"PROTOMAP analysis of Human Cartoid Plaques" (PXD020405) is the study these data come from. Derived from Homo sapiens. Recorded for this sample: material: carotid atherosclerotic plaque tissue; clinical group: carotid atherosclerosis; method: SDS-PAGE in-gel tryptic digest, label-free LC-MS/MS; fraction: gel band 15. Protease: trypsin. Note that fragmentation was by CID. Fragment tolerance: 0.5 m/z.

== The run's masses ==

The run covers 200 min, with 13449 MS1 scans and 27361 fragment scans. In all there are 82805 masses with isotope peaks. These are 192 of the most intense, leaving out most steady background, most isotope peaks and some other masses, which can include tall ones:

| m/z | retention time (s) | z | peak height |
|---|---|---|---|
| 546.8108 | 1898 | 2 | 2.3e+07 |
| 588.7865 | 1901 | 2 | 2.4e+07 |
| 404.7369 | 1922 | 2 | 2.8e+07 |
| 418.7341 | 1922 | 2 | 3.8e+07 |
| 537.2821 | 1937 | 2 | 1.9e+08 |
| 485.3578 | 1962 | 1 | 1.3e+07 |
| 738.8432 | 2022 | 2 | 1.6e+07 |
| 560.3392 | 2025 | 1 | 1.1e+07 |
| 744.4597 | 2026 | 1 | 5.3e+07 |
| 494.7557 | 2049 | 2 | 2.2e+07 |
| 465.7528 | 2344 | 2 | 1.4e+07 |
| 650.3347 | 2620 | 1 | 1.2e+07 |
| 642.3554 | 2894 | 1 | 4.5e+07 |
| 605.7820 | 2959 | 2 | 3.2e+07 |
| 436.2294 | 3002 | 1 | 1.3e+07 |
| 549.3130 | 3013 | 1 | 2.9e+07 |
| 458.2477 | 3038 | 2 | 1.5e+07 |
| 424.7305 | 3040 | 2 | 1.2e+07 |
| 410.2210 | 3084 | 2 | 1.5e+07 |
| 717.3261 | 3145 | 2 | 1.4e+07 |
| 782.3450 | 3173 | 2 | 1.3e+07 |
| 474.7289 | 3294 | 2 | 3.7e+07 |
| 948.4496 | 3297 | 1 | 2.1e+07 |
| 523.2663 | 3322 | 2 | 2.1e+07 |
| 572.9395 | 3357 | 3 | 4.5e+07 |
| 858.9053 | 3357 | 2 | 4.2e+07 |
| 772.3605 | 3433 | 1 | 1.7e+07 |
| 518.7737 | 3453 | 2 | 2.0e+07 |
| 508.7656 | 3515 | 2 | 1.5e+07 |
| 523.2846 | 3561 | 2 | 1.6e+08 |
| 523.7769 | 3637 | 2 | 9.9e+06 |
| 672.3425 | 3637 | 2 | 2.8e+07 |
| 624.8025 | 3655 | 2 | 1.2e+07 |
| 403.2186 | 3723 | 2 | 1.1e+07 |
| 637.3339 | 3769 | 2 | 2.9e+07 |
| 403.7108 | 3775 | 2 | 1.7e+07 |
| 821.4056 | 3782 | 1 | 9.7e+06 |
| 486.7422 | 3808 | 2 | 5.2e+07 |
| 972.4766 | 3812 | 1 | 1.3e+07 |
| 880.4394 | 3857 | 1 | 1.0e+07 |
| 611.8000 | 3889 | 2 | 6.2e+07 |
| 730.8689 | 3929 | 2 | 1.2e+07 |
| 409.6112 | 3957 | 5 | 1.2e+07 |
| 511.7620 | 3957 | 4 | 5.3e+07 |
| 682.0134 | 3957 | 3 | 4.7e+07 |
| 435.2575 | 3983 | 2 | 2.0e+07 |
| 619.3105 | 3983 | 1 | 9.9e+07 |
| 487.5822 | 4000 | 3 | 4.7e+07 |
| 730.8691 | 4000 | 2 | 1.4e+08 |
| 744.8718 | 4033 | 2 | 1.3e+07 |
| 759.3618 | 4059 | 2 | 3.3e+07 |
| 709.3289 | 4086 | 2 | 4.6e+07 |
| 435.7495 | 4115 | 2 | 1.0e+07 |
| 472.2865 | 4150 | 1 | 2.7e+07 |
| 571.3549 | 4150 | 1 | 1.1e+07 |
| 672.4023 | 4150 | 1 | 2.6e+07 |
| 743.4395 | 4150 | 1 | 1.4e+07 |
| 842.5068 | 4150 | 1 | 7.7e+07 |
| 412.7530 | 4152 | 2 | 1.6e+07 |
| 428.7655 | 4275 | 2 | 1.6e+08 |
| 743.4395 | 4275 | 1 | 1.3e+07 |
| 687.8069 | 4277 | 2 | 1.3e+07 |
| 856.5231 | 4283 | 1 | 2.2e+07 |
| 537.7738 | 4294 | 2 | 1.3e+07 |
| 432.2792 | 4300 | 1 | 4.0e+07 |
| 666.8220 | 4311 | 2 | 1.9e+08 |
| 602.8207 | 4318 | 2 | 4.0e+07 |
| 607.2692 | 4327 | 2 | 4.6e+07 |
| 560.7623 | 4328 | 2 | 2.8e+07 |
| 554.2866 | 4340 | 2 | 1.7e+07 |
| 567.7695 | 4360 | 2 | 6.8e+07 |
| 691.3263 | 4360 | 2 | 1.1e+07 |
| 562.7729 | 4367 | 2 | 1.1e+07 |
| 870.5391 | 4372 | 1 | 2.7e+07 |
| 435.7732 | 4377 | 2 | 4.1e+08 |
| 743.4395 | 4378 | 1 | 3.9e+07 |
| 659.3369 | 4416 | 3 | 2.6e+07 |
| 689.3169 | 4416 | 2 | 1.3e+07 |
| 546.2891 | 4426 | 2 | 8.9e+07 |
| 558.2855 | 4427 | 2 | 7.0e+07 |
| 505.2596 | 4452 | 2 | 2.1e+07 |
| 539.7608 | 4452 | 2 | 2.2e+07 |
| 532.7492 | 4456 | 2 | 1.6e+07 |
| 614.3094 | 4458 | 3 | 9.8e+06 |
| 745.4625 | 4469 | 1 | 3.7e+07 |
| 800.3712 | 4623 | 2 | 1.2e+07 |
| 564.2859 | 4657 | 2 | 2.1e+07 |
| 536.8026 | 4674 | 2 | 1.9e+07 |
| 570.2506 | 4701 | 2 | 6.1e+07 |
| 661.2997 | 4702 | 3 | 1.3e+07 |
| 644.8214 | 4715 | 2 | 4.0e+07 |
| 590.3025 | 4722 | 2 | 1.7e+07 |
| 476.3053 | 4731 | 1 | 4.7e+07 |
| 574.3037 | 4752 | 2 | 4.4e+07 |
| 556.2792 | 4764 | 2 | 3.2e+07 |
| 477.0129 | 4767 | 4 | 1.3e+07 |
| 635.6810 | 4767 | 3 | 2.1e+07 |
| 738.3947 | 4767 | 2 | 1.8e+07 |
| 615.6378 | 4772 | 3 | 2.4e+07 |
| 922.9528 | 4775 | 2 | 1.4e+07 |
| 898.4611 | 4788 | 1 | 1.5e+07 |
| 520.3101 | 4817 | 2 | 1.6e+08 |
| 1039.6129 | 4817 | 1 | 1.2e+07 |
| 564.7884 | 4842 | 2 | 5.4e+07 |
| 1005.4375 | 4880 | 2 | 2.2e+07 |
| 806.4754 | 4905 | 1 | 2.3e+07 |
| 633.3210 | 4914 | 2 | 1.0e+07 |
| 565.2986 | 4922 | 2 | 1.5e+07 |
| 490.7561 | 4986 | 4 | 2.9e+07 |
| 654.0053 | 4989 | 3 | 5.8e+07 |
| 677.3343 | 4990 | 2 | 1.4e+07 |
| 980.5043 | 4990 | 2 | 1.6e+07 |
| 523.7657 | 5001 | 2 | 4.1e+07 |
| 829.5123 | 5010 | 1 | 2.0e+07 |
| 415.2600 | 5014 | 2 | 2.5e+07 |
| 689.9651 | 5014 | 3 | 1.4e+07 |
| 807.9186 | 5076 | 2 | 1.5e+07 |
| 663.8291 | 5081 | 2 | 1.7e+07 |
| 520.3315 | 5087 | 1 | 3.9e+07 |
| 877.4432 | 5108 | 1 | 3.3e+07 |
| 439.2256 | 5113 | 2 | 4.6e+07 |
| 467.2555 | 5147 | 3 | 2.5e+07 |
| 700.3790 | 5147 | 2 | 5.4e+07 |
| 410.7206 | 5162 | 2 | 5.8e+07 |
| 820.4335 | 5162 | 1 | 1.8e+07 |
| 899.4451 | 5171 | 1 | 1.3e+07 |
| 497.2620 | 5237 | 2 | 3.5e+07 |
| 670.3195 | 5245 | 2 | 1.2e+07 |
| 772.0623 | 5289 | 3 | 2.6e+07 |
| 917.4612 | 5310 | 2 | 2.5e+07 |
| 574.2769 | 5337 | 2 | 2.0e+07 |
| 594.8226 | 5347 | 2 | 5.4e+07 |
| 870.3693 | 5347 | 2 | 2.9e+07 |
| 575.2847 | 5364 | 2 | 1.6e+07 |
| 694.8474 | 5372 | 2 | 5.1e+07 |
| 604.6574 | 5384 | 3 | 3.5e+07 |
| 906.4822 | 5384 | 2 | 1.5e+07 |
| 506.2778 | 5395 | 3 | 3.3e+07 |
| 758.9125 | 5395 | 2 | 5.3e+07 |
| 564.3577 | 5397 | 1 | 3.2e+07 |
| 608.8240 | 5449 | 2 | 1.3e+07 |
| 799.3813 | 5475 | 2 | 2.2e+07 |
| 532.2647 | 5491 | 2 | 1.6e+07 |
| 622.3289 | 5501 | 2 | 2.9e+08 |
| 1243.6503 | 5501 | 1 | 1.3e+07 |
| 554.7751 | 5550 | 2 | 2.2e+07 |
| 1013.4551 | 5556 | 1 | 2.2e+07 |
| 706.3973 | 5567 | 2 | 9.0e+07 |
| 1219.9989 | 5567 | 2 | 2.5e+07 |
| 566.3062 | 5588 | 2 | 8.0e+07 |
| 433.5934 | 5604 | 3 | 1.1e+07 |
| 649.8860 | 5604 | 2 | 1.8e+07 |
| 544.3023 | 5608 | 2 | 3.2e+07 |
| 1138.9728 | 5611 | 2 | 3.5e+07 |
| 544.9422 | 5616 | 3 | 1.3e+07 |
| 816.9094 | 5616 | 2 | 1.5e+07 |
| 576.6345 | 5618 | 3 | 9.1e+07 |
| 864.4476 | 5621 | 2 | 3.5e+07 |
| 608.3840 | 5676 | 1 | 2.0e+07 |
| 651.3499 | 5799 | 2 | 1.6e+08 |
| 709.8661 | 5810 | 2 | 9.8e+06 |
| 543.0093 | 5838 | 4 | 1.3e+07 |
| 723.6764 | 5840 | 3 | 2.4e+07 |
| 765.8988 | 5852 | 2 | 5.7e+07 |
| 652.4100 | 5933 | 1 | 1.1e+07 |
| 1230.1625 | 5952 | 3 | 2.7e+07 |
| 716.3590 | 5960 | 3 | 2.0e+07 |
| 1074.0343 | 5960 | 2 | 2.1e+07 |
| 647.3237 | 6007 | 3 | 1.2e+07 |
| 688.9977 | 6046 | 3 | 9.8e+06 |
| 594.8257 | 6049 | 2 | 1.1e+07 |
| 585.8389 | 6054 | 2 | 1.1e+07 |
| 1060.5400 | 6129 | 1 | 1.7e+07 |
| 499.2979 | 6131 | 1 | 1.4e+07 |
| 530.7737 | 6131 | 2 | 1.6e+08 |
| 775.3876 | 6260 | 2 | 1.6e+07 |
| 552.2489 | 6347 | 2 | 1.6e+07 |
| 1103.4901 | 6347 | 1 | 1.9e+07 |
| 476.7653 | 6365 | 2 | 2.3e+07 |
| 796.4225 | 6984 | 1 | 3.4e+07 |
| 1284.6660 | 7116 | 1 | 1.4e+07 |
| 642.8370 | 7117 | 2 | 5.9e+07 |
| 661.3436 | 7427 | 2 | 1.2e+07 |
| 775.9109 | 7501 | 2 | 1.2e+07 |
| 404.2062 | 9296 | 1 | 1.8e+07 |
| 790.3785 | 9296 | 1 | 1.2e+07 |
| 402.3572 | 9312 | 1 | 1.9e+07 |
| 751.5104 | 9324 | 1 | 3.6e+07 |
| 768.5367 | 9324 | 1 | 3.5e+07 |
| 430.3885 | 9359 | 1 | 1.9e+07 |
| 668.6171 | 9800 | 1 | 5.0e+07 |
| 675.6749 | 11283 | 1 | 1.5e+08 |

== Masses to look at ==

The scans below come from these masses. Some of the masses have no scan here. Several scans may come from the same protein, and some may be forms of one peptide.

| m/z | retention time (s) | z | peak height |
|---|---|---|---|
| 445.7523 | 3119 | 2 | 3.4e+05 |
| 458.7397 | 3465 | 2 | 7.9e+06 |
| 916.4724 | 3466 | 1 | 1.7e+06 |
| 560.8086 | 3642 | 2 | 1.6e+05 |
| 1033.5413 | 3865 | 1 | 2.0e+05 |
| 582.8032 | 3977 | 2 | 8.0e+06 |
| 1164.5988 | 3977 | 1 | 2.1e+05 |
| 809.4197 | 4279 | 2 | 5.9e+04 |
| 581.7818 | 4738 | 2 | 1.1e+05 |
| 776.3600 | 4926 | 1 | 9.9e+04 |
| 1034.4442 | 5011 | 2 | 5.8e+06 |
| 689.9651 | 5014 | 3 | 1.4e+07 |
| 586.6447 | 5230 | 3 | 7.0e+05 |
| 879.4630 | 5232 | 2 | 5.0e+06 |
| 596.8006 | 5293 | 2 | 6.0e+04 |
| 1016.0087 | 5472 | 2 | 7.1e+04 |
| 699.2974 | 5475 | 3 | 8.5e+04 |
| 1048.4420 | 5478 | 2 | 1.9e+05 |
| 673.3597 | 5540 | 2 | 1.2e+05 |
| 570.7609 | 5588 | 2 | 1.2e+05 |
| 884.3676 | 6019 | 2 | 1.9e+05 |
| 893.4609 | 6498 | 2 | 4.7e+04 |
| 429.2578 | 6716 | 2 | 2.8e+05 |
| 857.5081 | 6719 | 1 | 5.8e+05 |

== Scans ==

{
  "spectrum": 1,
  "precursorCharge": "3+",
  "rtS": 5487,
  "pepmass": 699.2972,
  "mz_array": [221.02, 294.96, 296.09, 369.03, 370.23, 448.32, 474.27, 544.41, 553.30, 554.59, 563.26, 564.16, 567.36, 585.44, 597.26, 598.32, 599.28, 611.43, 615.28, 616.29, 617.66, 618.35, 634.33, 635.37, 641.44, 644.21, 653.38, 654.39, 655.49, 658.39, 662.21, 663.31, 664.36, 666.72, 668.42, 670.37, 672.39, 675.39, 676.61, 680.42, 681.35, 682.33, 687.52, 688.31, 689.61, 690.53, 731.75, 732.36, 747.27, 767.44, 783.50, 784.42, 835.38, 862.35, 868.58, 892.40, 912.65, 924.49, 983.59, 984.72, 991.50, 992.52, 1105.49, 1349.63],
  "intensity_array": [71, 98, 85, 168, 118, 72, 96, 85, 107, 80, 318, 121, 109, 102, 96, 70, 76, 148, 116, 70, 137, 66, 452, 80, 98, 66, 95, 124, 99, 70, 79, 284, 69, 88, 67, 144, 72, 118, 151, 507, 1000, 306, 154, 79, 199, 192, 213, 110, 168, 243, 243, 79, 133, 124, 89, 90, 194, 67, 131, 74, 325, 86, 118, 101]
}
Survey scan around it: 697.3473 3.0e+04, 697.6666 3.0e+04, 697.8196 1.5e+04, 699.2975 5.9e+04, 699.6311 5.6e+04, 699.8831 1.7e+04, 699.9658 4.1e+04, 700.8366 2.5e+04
Fragment annotation:
- y4, 448.32
- b10-H2O²⁺ or y10-H2O²⁺, 544.41
- y10²⁺ or b10²⁺, 553.30
- y5, 563.26
- y5+i, 564.16
- b11²⁺, 617.66
- y6, 634.33
- y6+i, 635.37
- b6-H2O, 670.37
- b12²⁺, 675.39
- b6, 688.31
- b13²⁺, 731.75
- y7, 747.27
- b14²⁺, 767.44
- b7, 835.38
- y8, 862.35
- b16²⁺, 868.58
- b8, 892.40
- y9 or b9, 991.50
- y10 or b10, 1105.49
- b12, 1349.63
Suggested sequence: [Formyl]-GDRSEDFGVNEDLADSDAR
Confidence: 50%
Could also be: GDRS[Formyl]EDFGVNEDLADSDAR, probability 25%; anything else, probability 25%

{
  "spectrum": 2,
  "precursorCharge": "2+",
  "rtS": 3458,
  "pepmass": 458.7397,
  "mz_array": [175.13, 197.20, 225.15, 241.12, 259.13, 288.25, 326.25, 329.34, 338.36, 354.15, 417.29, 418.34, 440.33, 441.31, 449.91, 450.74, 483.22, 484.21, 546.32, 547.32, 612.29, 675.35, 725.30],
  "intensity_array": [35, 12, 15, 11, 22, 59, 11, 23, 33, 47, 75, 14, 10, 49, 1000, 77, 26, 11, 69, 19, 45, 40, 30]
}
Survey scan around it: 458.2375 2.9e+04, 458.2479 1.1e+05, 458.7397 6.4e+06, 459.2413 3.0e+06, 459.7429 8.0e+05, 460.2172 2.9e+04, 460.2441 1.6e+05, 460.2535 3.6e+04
Fragment annotation:
- y1, 175.13
- b2-NH3, 225.15
- y2, 288.25
- y5-H2O²⁺, 329.34
- y5²⁺, 338.36
- b3-NH3, 354.15
- y3, 417.29
- y3+i, 418.34
- prec-H2O²⁺, 449.91
- b4-NH3, 483.22
- b4-NH3+i, 484.21
- y4, 546.32
- y4+i, 547.32
- b5-NH3, 612.29
- y5, 675.35
- b6-NH3, 725.30
Suggested sequence: QLEEELR
Confidence: 90%

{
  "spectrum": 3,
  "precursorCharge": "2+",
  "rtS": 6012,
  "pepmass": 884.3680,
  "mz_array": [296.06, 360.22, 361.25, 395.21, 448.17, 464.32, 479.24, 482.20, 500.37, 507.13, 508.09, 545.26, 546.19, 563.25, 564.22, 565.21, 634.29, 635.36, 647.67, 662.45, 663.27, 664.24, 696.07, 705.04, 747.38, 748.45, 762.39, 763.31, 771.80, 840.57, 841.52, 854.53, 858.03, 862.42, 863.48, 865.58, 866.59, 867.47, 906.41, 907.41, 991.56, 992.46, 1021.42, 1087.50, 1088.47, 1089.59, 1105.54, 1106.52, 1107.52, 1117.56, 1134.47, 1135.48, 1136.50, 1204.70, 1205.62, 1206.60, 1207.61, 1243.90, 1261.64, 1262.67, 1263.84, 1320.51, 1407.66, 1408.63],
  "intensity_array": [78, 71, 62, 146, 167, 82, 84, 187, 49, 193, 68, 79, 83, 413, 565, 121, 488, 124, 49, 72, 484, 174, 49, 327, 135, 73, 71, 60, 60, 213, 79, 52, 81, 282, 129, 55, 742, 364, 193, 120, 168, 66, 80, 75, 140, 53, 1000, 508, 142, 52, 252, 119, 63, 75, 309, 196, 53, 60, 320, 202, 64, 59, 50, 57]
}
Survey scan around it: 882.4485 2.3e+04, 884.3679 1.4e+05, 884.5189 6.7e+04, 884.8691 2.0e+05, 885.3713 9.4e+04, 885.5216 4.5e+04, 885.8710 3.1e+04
Fragment annotation:
- b3, 360.22
- y3, 361.25
- y4, 448.17
- a4, 479.24
- b4, 507.13
- b4+i, 508.09
- y5-H2O, 545.26
- b5-H2O or y5-NH3, 546.19
- y5, 563.25
- b5, 564.22
- b5+i, 565.21
- y6, 634.29
- y6+i, 635.36
- b6, 663.27
- b6+i, 664.24
- y13²⁺, 705.04
- y7, 747.38
- y7+i, 748.45
- y14²⁺, 762.39
- y8, 862.42
- y8+i, 863.48
- b8, 906.41
- b8+i, 907.41
- y9, 991.56
- y9+i, 992.46
- b9, 1021.42
- y10-H2O, 1087.50
- y10-NH3, 1088.47
- y10-NH3+i, 1089.59
- y10, 1105.54
- y10+i, 1106.52
- b10-NH3, 1117.56
- b10, 1134.47
- b10+i, 1135.48
- y11, 1204.70
- b11, 1205.62
- b11+i, 1206.60
- y12, 1261.64
- y12+i, 1262.67
- b12, 1320.51
- b13, 1407.66
- y13, 1408.63
Suggested sequence: [Formyl]-SEDFGVNEDLADSDAR
Confidence: 85%
Could also be: anything else, probability 15%

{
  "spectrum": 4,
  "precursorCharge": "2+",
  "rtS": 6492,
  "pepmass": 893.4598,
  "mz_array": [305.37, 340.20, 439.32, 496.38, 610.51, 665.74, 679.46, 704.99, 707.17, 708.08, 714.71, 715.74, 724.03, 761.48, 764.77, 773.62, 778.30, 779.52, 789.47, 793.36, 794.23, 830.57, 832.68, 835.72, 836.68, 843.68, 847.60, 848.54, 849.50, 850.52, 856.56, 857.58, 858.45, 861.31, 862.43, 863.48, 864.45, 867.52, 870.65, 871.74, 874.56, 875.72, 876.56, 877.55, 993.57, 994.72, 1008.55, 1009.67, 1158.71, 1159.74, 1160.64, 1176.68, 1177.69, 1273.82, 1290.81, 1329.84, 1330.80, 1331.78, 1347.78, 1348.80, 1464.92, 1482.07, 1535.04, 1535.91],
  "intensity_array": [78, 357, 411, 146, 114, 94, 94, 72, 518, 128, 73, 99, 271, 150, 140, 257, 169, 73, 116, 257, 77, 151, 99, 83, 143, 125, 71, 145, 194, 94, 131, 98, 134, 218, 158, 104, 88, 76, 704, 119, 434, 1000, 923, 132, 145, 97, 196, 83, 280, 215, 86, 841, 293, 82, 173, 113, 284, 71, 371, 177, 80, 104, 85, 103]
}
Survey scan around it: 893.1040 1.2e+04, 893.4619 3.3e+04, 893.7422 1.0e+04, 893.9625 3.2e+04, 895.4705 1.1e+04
Fragment annotation:
- y3, 305.37
- b3, 340.20
- b4, 439.32
- b5, 496.38
- b6, 610.51
- y6 or a7, 679.46
- b7, 707.17
- b7+i, 708.08
- y14-H2O²⁺, 714.71
- y14²⁺, 724.03
- b8-NH3, 761.48
- y15²⁺, 773.62
- b8, 778.30
- y7, 793.36
- y7+i, 794.23
- b9-H2O, 874.56
- b10, 993.57
- b10+i, 994.72
- y9, 1008.55
- y9+i, 1009.67
- y11, 1176.68
- y11+i, 1177.69
- y12, 1290.81
- y13, 1347.78
- y13+i, 1348.80
- b15-NH3, 1535.91
Suggested sequence: [Formyl]-VIVVGNPANTNC[Carbamidomethyl]LTASK
Confidence: 90%

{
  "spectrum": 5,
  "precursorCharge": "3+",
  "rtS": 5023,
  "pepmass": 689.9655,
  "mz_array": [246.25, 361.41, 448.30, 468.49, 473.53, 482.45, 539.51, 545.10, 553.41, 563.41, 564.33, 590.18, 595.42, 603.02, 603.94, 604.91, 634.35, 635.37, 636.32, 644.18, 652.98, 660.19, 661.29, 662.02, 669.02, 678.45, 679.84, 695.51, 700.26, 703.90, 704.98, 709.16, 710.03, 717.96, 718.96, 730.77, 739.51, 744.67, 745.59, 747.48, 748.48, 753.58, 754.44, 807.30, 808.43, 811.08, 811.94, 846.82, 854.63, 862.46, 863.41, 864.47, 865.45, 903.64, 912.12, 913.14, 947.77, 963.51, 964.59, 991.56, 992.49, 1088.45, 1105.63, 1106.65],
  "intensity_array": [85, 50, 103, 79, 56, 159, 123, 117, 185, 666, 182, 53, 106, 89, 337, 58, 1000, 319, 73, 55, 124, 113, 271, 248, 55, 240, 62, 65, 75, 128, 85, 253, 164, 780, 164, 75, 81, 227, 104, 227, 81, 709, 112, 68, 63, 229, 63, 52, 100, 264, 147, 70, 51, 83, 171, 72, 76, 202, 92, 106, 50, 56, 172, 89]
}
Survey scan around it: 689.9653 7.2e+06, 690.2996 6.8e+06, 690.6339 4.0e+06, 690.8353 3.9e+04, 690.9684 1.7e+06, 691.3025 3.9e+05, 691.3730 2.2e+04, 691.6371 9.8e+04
Against scan 3, this peptide measures about 300.15 Da heavier. The peaks in common include that scan's y3, y4, y5, y6, y7, y8, y9 and y10. Shifted by that mass: scan 3's b4 to 807.30 (b7 here), b5 to 864.47 (b8 here), b6 to 963.51 (b9 here).
Fragment annotation:
- y2, 246.25
- y3, 361.41
- y4, 448.30
- b9²⁺, 482.45
- b10²⁺, 539.51
- y10²⁺, 553.41
- y5, 563.41
- y5+i, 564.33
- y11²⁺, 603.02
- b11²⁺, 603.94
- y6, 634.35
- y6+i, 635.37
- b12²⁺, 661.29
- b13²⁺, 717.96
- y7, 747.48
- y7+i, 748.48
- b14²⁺, 753.58
- b7, 807.30
- b15²⁺, 811.08
- b16²⁺, 854.63
- y8, 862.46
- y8+i, 863.41
- b8, 864.47
- b17²⁺, 912.12
- b18²⁺, 947.77
- b9, 963.51
- b9+i, 964.59
- y9, 991.56
- y9+i, 992.49
- y10, 1105.63
- y10+i, 1106.65
Suggested sequence: GDRSEDFGVNEDLADSDAR
Confidence: 99%

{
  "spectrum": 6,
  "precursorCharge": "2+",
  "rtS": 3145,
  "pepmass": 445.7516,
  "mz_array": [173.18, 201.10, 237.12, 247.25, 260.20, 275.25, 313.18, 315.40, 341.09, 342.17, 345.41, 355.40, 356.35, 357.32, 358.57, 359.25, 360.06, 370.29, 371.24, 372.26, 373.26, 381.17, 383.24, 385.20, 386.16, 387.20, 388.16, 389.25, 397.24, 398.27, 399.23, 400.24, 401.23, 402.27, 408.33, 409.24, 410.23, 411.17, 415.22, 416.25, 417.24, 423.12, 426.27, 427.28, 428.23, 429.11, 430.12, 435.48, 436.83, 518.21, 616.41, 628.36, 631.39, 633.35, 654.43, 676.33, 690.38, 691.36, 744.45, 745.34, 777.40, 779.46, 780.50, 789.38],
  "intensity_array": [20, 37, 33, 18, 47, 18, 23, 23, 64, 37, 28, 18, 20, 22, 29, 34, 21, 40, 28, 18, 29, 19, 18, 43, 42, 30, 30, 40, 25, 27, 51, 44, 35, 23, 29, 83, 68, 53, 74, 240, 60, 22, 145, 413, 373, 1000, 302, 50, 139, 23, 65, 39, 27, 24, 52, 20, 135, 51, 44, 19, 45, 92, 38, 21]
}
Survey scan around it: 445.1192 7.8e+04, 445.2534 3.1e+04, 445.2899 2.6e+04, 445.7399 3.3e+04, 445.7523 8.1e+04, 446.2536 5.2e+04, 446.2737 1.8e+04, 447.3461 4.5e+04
Fragment annotation:
- y3, 373.26
- b3, 389.25
- prec-H2O²⁺, 436.83
- b4, 518.21
- b5, 631.39
- b6, 744.45
- b6+i, 745.34
- y6, 789.38
Suggested sequence: TWTELLK
Confidence: 50%
Could also be: TASNKEIK, probability 5%; anything else, probability 45%

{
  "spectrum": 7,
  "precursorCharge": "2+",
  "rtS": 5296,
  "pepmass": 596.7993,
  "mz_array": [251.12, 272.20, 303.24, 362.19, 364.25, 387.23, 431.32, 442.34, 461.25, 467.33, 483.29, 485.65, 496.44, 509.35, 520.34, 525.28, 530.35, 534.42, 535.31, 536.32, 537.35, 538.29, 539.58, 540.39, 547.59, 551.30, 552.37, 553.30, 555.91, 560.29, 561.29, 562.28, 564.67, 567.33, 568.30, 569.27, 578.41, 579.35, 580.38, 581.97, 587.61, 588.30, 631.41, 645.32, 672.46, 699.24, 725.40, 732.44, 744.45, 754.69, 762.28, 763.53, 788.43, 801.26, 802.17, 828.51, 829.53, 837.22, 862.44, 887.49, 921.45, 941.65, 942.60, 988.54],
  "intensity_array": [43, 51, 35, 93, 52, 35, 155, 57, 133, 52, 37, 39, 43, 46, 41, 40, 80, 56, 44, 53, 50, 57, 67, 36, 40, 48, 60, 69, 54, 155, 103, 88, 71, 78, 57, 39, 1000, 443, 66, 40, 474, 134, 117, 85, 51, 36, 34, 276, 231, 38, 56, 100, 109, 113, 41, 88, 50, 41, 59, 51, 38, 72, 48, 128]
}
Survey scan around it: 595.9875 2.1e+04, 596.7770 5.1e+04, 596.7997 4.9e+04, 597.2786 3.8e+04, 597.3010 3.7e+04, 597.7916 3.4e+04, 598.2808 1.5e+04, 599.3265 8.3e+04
Fragment annotation:
- y2, 303.24
- b3, 362.19
- y3, 431.32
- b4, 461.25
- y4, 530.35
- prec-H2O²⁺, 587.61
- y5, 631.41
- b6-H2O, 645.32
- y6, 732.44
- b7-H2O, 744.45
- a8, 862.44
Suggested sequence: [Formyl]-GEFVTTVQQR
Confidence: 65%
Could also be: anything else, probability 35%

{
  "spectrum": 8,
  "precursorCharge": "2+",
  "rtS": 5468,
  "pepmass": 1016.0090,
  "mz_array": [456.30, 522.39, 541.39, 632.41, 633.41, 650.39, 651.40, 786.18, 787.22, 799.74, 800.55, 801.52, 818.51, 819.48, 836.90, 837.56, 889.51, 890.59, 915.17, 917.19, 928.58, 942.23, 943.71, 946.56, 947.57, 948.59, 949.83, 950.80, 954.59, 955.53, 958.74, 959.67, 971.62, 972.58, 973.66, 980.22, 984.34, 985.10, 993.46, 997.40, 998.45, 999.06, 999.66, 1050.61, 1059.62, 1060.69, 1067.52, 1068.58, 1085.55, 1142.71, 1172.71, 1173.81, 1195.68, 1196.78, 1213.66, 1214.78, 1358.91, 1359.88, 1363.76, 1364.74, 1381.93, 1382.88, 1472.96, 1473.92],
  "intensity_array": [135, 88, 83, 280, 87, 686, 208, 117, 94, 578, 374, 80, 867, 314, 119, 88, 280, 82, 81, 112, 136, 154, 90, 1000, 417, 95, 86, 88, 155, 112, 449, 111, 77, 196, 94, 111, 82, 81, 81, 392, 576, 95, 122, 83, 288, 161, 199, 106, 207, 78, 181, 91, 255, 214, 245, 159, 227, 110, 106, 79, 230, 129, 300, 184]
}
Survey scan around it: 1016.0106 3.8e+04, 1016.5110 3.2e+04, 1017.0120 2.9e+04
Fragment annotation:
- y4, 456.30
- b6-H2O, 541.39
- y6-H2O, 632.41
- y6, 650.39
- y6+i, 651.40
- y8, 818.51
- y8+i, 819.48
- y9, 889.51
- y9+i, 890.59
- y19²⁺, 915.17
- y10, 946.56
- y10+i, 947.57
- b10-H2O, 954.59
- y20²⁺, 958.74
- b10, 972.58
- b10+i, 973.66
- y11, 1059.62
- y11+i, 1060.69
- b11-H2O, 1067.52
- b11, 1085.55
- b12, 1142.71
- y12, 1172.71
- y12+i, 1173.81
- b13-H2O, 1195.68
- b13-H2O+i, 1196.78
- b13, 1213.66
- b13+i, 1214.78
- y14, 1358.91
- y14+i, 1359.88
- b15-H2O, 1363.76
- y15, 1472.96
- y15+i, 1473.92
Suggested sequence: DSGVTVNGELIGAPAPPN[Deamidated]GHK
Confidence: 90%

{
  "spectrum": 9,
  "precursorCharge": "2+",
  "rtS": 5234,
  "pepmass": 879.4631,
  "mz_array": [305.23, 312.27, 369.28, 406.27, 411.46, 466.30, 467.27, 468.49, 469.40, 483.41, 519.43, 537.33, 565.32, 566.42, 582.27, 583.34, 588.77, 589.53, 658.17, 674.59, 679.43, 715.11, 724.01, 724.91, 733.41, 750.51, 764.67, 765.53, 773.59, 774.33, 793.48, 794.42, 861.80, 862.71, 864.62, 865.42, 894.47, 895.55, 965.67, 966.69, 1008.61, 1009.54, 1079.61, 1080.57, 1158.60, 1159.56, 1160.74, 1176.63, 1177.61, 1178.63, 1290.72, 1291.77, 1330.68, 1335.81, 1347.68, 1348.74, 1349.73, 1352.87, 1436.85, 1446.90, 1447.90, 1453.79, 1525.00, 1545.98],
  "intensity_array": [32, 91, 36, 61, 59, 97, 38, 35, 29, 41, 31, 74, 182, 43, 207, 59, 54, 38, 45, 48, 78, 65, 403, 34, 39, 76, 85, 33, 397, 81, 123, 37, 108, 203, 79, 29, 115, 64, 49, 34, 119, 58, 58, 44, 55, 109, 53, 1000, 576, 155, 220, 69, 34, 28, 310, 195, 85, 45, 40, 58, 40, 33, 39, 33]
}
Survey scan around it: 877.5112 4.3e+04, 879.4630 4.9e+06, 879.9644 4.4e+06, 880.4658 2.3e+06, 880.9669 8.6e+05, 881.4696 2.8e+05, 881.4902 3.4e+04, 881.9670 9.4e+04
Relative to scan 4, the neutral mass is about 27.99 Da lighter. The peaks in common include that scan's y3, y7, y9, y11, y12, y13, y14²⁺ and y15²⁺. Shifted by that mass: that scan's b3 to 312.27, b4 to 411.46, b6 to 582.27, b8 to 750.51, b10 to 965.67.
Fragment annotation:
- y3, 305.23
- b3, 312.27
- y4, 406.27
- b4, 411.46
- y5, 519.43
- b6-NH3, 565.32
- b6-NH3+i, 566.42
- b6, 582.27
- b6+i, 583.34
- y11²⁺, 588.77
- y13²⁺, 674.59
- y14²⁺, 724.01
- b8-NH3, 733.41
- b8, 750.51
- y15-H2O²⁺, 764.67
- y15²⁺, 773.59
- y7, 793.48
- y7+i, 794.42
- b9, 864.62
- b9+i, 865.42
- y8, 894.47
- y8+i, 895.55
- b10, 965.67
- b10+i, 966.69
- y9, 1008.61
- y9+i, 1009.54
- y11-H2O, 1158.60
- y11-NH3, 1159.56
- y11-NH3+i, 1160.74
- y11, 1176.63
- y11+i, 1177.61
- y12, 1290.72
- y12+i, 1291.77
- y13-NH3, 1330.68
- b13-NH3, 1335.81
- y13, 1347.68
- y13+i, 1348.74
- b13, 1352.87
- b14-NH3, 1436.85
- y14, 1446.90
- y14+i, 1447.90
- b14, 1453.79
Suggested sequence: VIVVGNPANTNC[Carbamidomethyl]LTASK
Confidence: 99%

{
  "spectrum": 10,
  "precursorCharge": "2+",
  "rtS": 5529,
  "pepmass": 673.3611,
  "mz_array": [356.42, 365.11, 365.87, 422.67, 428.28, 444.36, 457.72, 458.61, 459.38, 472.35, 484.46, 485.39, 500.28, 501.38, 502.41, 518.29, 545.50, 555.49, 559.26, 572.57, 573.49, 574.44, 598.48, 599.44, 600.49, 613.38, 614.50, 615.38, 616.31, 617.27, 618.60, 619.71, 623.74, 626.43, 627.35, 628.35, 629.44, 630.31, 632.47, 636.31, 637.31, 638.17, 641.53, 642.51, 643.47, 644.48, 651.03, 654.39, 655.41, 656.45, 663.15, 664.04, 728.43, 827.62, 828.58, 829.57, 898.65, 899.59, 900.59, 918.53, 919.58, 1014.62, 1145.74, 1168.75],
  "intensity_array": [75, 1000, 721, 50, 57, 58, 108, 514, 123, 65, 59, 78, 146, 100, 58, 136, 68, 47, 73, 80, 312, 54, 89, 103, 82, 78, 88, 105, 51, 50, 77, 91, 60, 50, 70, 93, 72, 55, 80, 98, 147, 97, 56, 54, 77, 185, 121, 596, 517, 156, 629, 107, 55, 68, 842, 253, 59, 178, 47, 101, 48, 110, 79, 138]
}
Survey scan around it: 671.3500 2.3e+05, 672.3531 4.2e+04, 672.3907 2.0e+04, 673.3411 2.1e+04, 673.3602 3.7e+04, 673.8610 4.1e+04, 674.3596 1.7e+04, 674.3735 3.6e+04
Fragment annotation:
- b5-H2O, 500.28
- b5, 518.29
- y5, 545.50
- y11²⁺, 573.49
- y6-H2O, 614.50
- b6, 615.38
- b6+i, 616.31
- y6, 632.47
- y8, 828.58
- y8+i, 829.57
- y9, 899.59
- y9+i, 900.59
- y10, 1014.62
- y11, 1145.74
Suggested sequence: VTMDAPVSSVALR
Confidence: 99%

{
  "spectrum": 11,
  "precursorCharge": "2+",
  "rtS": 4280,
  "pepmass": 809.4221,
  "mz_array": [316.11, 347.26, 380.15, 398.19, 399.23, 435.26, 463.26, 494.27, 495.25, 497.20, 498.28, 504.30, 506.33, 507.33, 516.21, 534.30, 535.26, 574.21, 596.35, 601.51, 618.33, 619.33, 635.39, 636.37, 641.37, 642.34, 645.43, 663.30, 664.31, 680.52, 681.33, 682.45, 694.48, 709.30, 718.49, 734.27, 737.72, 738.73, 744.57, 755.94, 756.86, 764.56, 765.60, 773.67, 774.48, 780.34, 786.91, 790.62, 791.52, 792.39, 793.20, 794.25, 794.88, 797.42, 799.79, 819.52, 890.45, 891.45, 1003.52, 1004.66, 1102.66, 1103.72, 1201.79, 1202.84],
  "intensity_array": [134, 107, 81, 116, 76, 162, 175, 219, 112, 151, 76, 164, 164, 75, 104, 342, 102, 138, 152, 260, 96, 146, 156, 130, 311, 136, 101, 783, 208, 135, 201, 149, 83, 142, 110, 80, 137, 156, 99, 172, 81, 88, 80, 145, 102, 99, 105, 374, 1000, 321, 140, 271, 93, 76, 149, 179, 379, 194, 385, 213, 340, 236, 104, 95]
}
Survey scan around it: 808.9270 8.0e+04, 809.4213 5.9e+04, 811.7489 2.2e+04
Fragment annotation:
- b4-H2O, 398.19
- b5-H2O, 497.20
- y4, 504.30
- b6-H2O, 596.35
- y11²⁺, 601.51
- y5, 619.33
- y13²⁺, 680.52
- y6, 718.49
- y14²⁺, 744.57
- prec-H2O²⁺, 799.79
- y7, 819.52
- y8, 890.45
- y8+i, 891.45
- y9, 1003.52
- y9+i, 1004.66
- y10, 1102.66
- y10+i, 1103.72
- y11, 1201.79
- y11+i, 1202.84
Suggested sequence: EQSAVVLATVDNDKK via the M+1 peak
Confidence: 90%

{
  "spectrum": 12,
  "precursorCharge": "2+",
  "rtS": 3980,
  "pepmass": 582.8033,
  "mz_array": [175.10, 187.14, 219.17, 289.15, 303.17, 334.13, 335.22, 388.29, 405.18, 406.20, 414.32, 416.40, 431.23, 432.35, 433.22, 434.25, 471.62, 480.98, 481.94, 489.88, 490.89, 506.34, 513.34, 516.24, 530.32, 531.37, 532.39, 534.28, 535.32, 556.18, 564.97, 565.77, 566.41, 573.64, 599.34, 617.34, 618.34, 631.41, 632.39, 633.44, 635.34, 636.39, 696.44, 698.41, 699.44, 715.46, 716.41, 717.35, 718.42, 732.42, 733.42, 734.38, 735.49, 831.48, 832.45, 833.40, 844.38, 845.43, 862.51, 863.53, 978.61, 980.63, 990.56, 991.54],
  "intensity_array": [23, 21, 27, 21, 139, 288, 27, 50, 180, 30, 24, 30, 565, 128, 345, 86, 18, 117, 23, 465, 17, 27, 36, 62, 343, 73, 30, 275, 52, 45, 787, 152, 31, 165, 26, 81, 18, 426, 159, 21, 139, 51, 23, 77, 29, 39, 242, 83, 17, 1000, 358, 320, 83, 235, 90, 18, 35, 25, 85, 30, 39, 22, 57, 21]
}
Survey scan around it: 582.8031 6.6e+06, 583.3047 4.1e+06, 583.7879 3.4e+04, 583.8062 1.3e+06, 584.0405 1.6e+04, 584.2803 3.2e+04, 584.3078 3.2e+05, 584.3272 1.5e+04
Fragment annotation:
- y1, 175.10
- b2, 187.14
- y2, 303.17
- b3, 334.13
- a4, 405.18
- y3-NH3, 414.32
- y7²⁺, 416.40
- y3, 431.23
- y3+i, 432.35
- b4, 433.22
- b4+i, 434.25
- y8-H2O²⁺, 480.98
- y8²⁺, 489.88
- a5, 506.34
- y4-NH3, 513.34
- b5-H2O, 516.24
- y4, 530.32
- y4+i, 531.37
- b5, 534.28
- b5+i, 535.32
- prec-H2O²⁺, 573.64
- b6-H2O, 617.34
- y5, 631.41
- y5+i, 632.39
- b6, 635.34
- b6+i, 636.39
- y6-NH3, 715.46
- b7-H2O, 716.41
- b7-H2O+i, 717.35
- y6, 732.42
- y6+i, 733.42
- y7, 831.48
- y7+i, 832.45
- b8-H2O, 844.38
- b8, 862.51
- b8+i, 863.53
- y8, 978.61
- b9, 990.56
- b9+i, 991.54
Suggested sequence: GEFVTTVQQR
Confidence: 99%

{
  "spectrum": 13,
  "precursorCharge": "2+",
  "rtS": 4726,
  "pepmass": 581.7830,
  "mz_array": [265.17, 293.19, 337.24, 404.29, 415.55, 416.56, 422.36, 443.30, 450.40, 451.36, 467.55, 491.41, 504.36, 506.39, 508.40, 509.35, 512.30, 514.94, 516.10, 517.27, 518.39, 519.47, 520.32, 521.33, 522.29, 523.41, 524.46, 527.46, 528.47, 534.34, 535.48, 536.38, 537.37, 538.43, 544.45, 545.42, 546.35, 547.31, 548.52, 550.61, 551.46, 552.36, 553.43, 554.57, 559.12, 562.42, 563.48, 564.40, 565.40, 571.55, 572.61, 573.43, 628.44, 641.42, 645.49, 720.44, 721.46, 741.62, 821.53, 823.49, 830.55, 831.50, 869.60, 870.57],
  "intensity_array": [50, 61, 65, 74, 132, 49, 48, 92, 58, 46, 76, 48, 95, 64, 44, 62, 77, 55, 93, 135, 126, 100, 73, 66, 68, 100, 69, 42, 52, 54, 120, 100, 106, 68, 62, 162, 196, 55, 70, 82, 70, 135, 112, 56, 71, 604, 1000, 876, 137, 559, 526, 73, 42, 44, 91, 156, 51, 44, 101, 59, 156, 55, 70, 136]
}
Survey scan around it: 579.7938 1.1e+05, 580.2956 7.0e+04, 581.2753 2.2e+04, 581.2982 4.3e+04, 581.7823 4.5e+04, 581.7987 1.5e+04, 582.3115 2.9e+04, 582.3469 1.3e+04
Fragment annotation:
- b4, 443.30
- y4, 504.36
- b5-H2O, 512.30
- b6-H2O, 641.42
- y6, 720.44
- y6+i, 721.46
- y7, 821.53
Suggested sequence: [Formyl]-VTLTSEEEAR
Confidence: 35%
Could also be: anything else, probability 65%

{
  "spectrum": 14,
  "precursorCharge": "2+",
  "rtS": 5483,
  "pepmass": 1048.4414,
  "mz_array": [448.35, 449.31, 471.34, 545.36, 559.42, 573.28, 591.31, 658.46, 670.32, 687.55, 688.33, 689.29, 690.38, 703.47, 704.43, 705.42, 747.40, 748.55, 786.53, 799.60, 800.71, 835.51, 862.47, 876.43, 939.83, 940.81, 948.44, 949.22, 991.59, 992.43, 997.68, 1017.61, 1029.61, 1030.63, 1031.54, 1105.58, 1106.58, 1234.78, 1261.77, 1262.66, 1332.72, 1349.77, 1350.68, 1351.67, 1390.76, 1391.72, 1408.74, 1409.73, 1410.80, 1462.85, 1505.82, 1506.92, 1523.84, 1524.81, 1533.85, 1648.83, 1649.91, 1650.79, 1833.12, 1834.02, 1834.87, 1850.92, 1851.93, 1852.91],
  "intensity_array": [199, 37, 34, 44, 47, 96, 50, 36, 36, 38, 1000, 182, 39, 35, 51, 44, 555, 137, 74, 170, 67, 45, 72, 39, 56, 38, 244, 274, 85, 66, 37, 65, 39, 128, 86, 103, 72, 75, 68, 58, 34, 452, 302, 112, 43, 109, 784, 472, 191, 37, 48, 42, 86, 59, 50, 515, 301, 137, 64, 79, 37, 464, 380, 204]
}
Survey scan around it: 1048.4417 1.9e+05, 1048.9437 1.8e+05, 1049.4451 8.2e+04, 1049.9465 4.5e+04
Compared with scan 5, the neutral mass is about 27.99 Da heavier. Shared peaks include that scan's y4, y7, y8 and y9. Moved by the same mass: scan 5's b7 to 835.51.
Fragment annotation:
- y4, 448.35
- y4+i, 449.31
- b5, 573.28
- b6-H2O, 670.32
- b6, 688.33
- b6+i, 689.29
- y7, 747.40
- y7+i, 748.55
- b7, 835.51
- y8, 862.47
- y17²⁺, 948.44
- y9, 991.59
- y9+i, 992.43
- y10 or b10, 1105.58
- b11, 1234.78
- y12, 1261.77
- y12+i, 1262.66
- b12-NH3, 1332.72
- b12, 1349.77
- b12+i, 1350.68
- y13-H2O, 1390.76
- y13-NH3, 1391.72
- y13, 1408.74
- y13+i, 1409.73
- b13, 1462.85
- y14, 1523.84
- y14+i, 1524.81
- b14, 1533.85
- b15, 1648.83
- b15+i, 1649.91
- b17, 1850.92
- b17+i, 1851.93
Suggested sequence: [Formyl]-GDRSEDFGVNEDLADSDAR
Confidence: 85%
Could also be: anything else, probability 15%

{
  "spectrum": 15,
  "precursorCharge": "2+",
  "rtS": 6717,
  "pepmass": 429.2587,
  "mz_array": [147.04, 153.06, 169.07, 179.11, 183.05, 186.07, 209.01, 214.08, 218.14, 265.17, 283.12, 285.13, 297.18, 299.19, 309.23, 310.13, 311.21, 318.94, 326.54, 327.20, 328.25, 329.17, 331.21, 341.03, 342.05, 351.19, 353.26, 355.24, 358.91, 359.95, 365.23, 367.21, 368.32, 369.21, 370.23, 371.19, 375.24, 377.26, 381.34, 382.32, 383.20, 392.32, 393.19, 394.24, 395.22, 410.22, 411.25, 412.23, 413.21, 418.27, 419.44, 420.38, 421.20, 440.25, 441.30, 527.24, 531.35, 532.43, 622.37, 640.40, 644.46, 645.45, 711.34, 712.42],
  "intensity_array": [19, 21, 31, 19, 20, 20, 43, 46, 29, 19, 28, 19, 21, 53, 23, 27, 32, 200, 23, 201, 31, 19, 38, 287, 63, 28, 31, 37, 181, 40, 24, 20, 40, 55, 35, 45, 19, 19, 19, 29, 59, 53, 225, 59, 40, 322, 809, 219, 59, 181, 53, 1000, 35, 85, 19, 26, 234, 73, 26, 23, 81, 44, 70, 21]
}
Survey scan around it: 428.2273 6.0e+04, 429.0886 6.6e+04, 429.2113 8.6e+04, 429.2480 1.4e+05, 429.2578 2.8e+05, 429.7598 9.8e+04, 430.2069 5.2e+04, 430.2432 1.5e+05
Fragment annotation:
- a2, 186.07
- b2, 214.08
- y2, 218.14
- a3, 299.19
- b3-H2O, 309.23
- b3-NH3, 310.13
- b3, 327.20
- y3, 331.21
- y4, 418.27
- y4+i, 419.44
- prec-H2O²⁺, 420.38
- b4, 440.25
- b4+i, 441.30
- b5, 527.24
- y5, 531.35
- y5+i, 532.43
- b6-H2O, 622.37
- b6, 640.40
- y6, 644.46
- y6+i, 645.45
- b7, 711.34
- b7+i, 712.42
Suggested sequence: [Formyl]-NALLSLAK
Confidence: 85%
Could also be: anything else, probability 15%

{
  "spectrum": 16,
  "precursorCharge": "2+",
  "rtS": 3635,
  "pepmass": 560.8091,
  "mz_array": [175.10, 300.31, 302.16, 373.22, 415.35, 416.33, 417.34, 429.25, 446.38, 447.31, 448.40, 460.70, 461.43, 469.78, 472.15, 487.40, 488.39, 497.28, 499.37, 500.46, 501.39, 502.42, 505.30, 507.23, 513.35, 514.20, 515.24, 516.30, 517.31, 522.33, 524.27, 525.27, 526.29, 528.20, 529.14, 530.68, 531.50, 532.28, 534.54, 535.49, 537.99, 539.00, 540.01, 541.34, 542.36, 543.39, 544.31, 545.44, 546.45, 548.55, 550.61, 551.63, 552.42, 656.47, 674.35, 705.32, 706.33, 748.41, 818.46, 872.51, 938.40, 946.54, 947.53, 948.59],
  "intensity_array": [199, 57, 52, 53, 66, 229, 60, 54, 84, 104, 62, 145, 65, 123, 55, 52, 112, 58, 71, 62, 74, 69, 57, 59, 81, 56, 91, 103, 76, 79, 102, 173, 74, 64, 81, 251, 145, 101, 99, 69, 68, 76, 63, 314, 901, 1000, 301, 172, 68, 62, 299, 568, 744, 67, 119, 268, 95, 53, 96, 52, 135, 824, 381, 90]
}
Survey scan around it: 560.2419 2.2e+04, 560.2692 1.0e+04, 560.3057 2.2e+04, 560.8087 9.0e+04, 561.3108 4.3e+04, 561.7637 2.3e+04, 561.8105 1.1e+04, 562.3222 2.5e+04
Fragment annotation:
- y1, 175.10
- y3, 416.33
- y3+i, 417.34
- b3-H2O, 429.25
- b3, 447.31
- y7-H2O²⁺, 488.39
- y7²⁺, 497.28
- prec-H2O²⁺, 551.63
- y5-H2O, 656.47
- y5, 674.35
- b5, 705.32
- b5+i, 706.33
- b6, 818.46
- b7, 946.54
- b7+i, 947.53
Suggested sequence: [Formyl]-VYREELKR
Confidence: 80%
Could also be: anything else, probability 20%

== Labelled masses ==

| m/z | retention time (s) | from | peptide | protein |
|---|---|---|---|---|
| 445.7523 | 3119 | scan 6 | TWTELLK (only a guess) | - |
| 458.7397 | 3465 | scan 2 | QLEEELR | TPM2 (or a close relative) |
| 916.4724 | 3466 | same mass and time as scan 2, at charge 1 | QLEEELR | TPM2 (or a close relative) |
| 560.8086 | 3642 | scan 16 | [Formyl]-VYREELKR (uncertain) | ANXA1, if the peptide is right |
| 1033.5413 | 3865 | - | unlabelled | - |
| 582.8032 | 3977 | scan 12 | GEFVTTVQQR | MDH1 |
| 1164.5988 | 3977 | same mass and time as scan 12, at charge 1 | GEFVTTVQQR | MDH1 |
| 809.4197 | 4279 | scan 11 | EQSAVVLATVDNDKK via the M+1 peak | RGN |
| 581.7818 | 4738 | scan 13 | [Formyl]-VTLTSEEEAR (only a guess) | LDHA, if the peptide is right |
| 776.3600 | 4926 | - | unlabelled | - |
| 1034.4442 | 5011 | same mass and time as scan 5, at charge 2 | GDRSEDFGVNEDLADSDAR | ANXA1 |
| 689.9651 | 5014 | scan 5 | GDRSEDFGVNEDLADSDAR | ANXA1 |
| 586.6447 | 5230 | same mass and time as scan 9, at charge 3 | VIVVGNPANTNC[Carbamidomethyl]LTASK | MDH1 |
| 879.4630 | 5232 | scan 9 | VIVVGNPANTNC[Carbamidomethyl]LTASK | MDH1 |
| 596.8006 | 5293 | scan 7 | [Formyl]-GEFVTTVQQR (uncertain) | MDH1, if the peptide is right |
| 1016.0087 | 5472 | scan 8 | DSGVTVNGELIGAPAPPN[Deamidated]GHK | ITIH5 |
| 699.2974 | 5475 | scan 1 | [Formyl]-GDRSEDFGVNEDLADSDAR (uncertain) | ANXA1, if the peptide is right |
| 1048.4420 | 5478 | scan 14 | [Formyl]-GDRSEDFGVNEDLADSDAR | ANXA1 |
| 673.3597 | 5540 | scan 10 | VTMDAPVSSVALR | RGN |
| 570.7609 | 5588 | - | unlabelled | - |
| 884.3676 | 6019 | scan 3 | [Formyl]-SEDFGVNEDLADSDAR | ANXA1 |
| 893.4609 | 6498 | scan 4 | [Formyl]-VIVVGNPANTNC[Carbamidomethyl]LTASK | MDH1 |
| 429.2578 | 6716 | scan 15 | [Formyl]-NALLSLAK | ANXA1 |
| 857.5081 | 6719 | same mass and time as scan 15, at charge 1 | [Formyl]-NALLSLAK | ANXA1 |

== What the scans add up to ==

- Scans 3, 5, 14 and 15: 3 peptides of Annexin A1 (ANXA1, P04083). These scans cover residues 178-204 of its 346 residues. Scans 1 and 16 may belong here too.
- Scans 4, 9 and 12: 2 peptides of Malate dehydrogenase, cytoplasmic (MDH1, P40925). These scans cover residues 126-142 and 221-230 of its 334 residues. Scan 7 may belong here too.
- Scans 10 and 11: 2 peptides of Regucalcin (RGN, Q15493). These scans cover residues 52-64 and 84-98 of its 299 residues.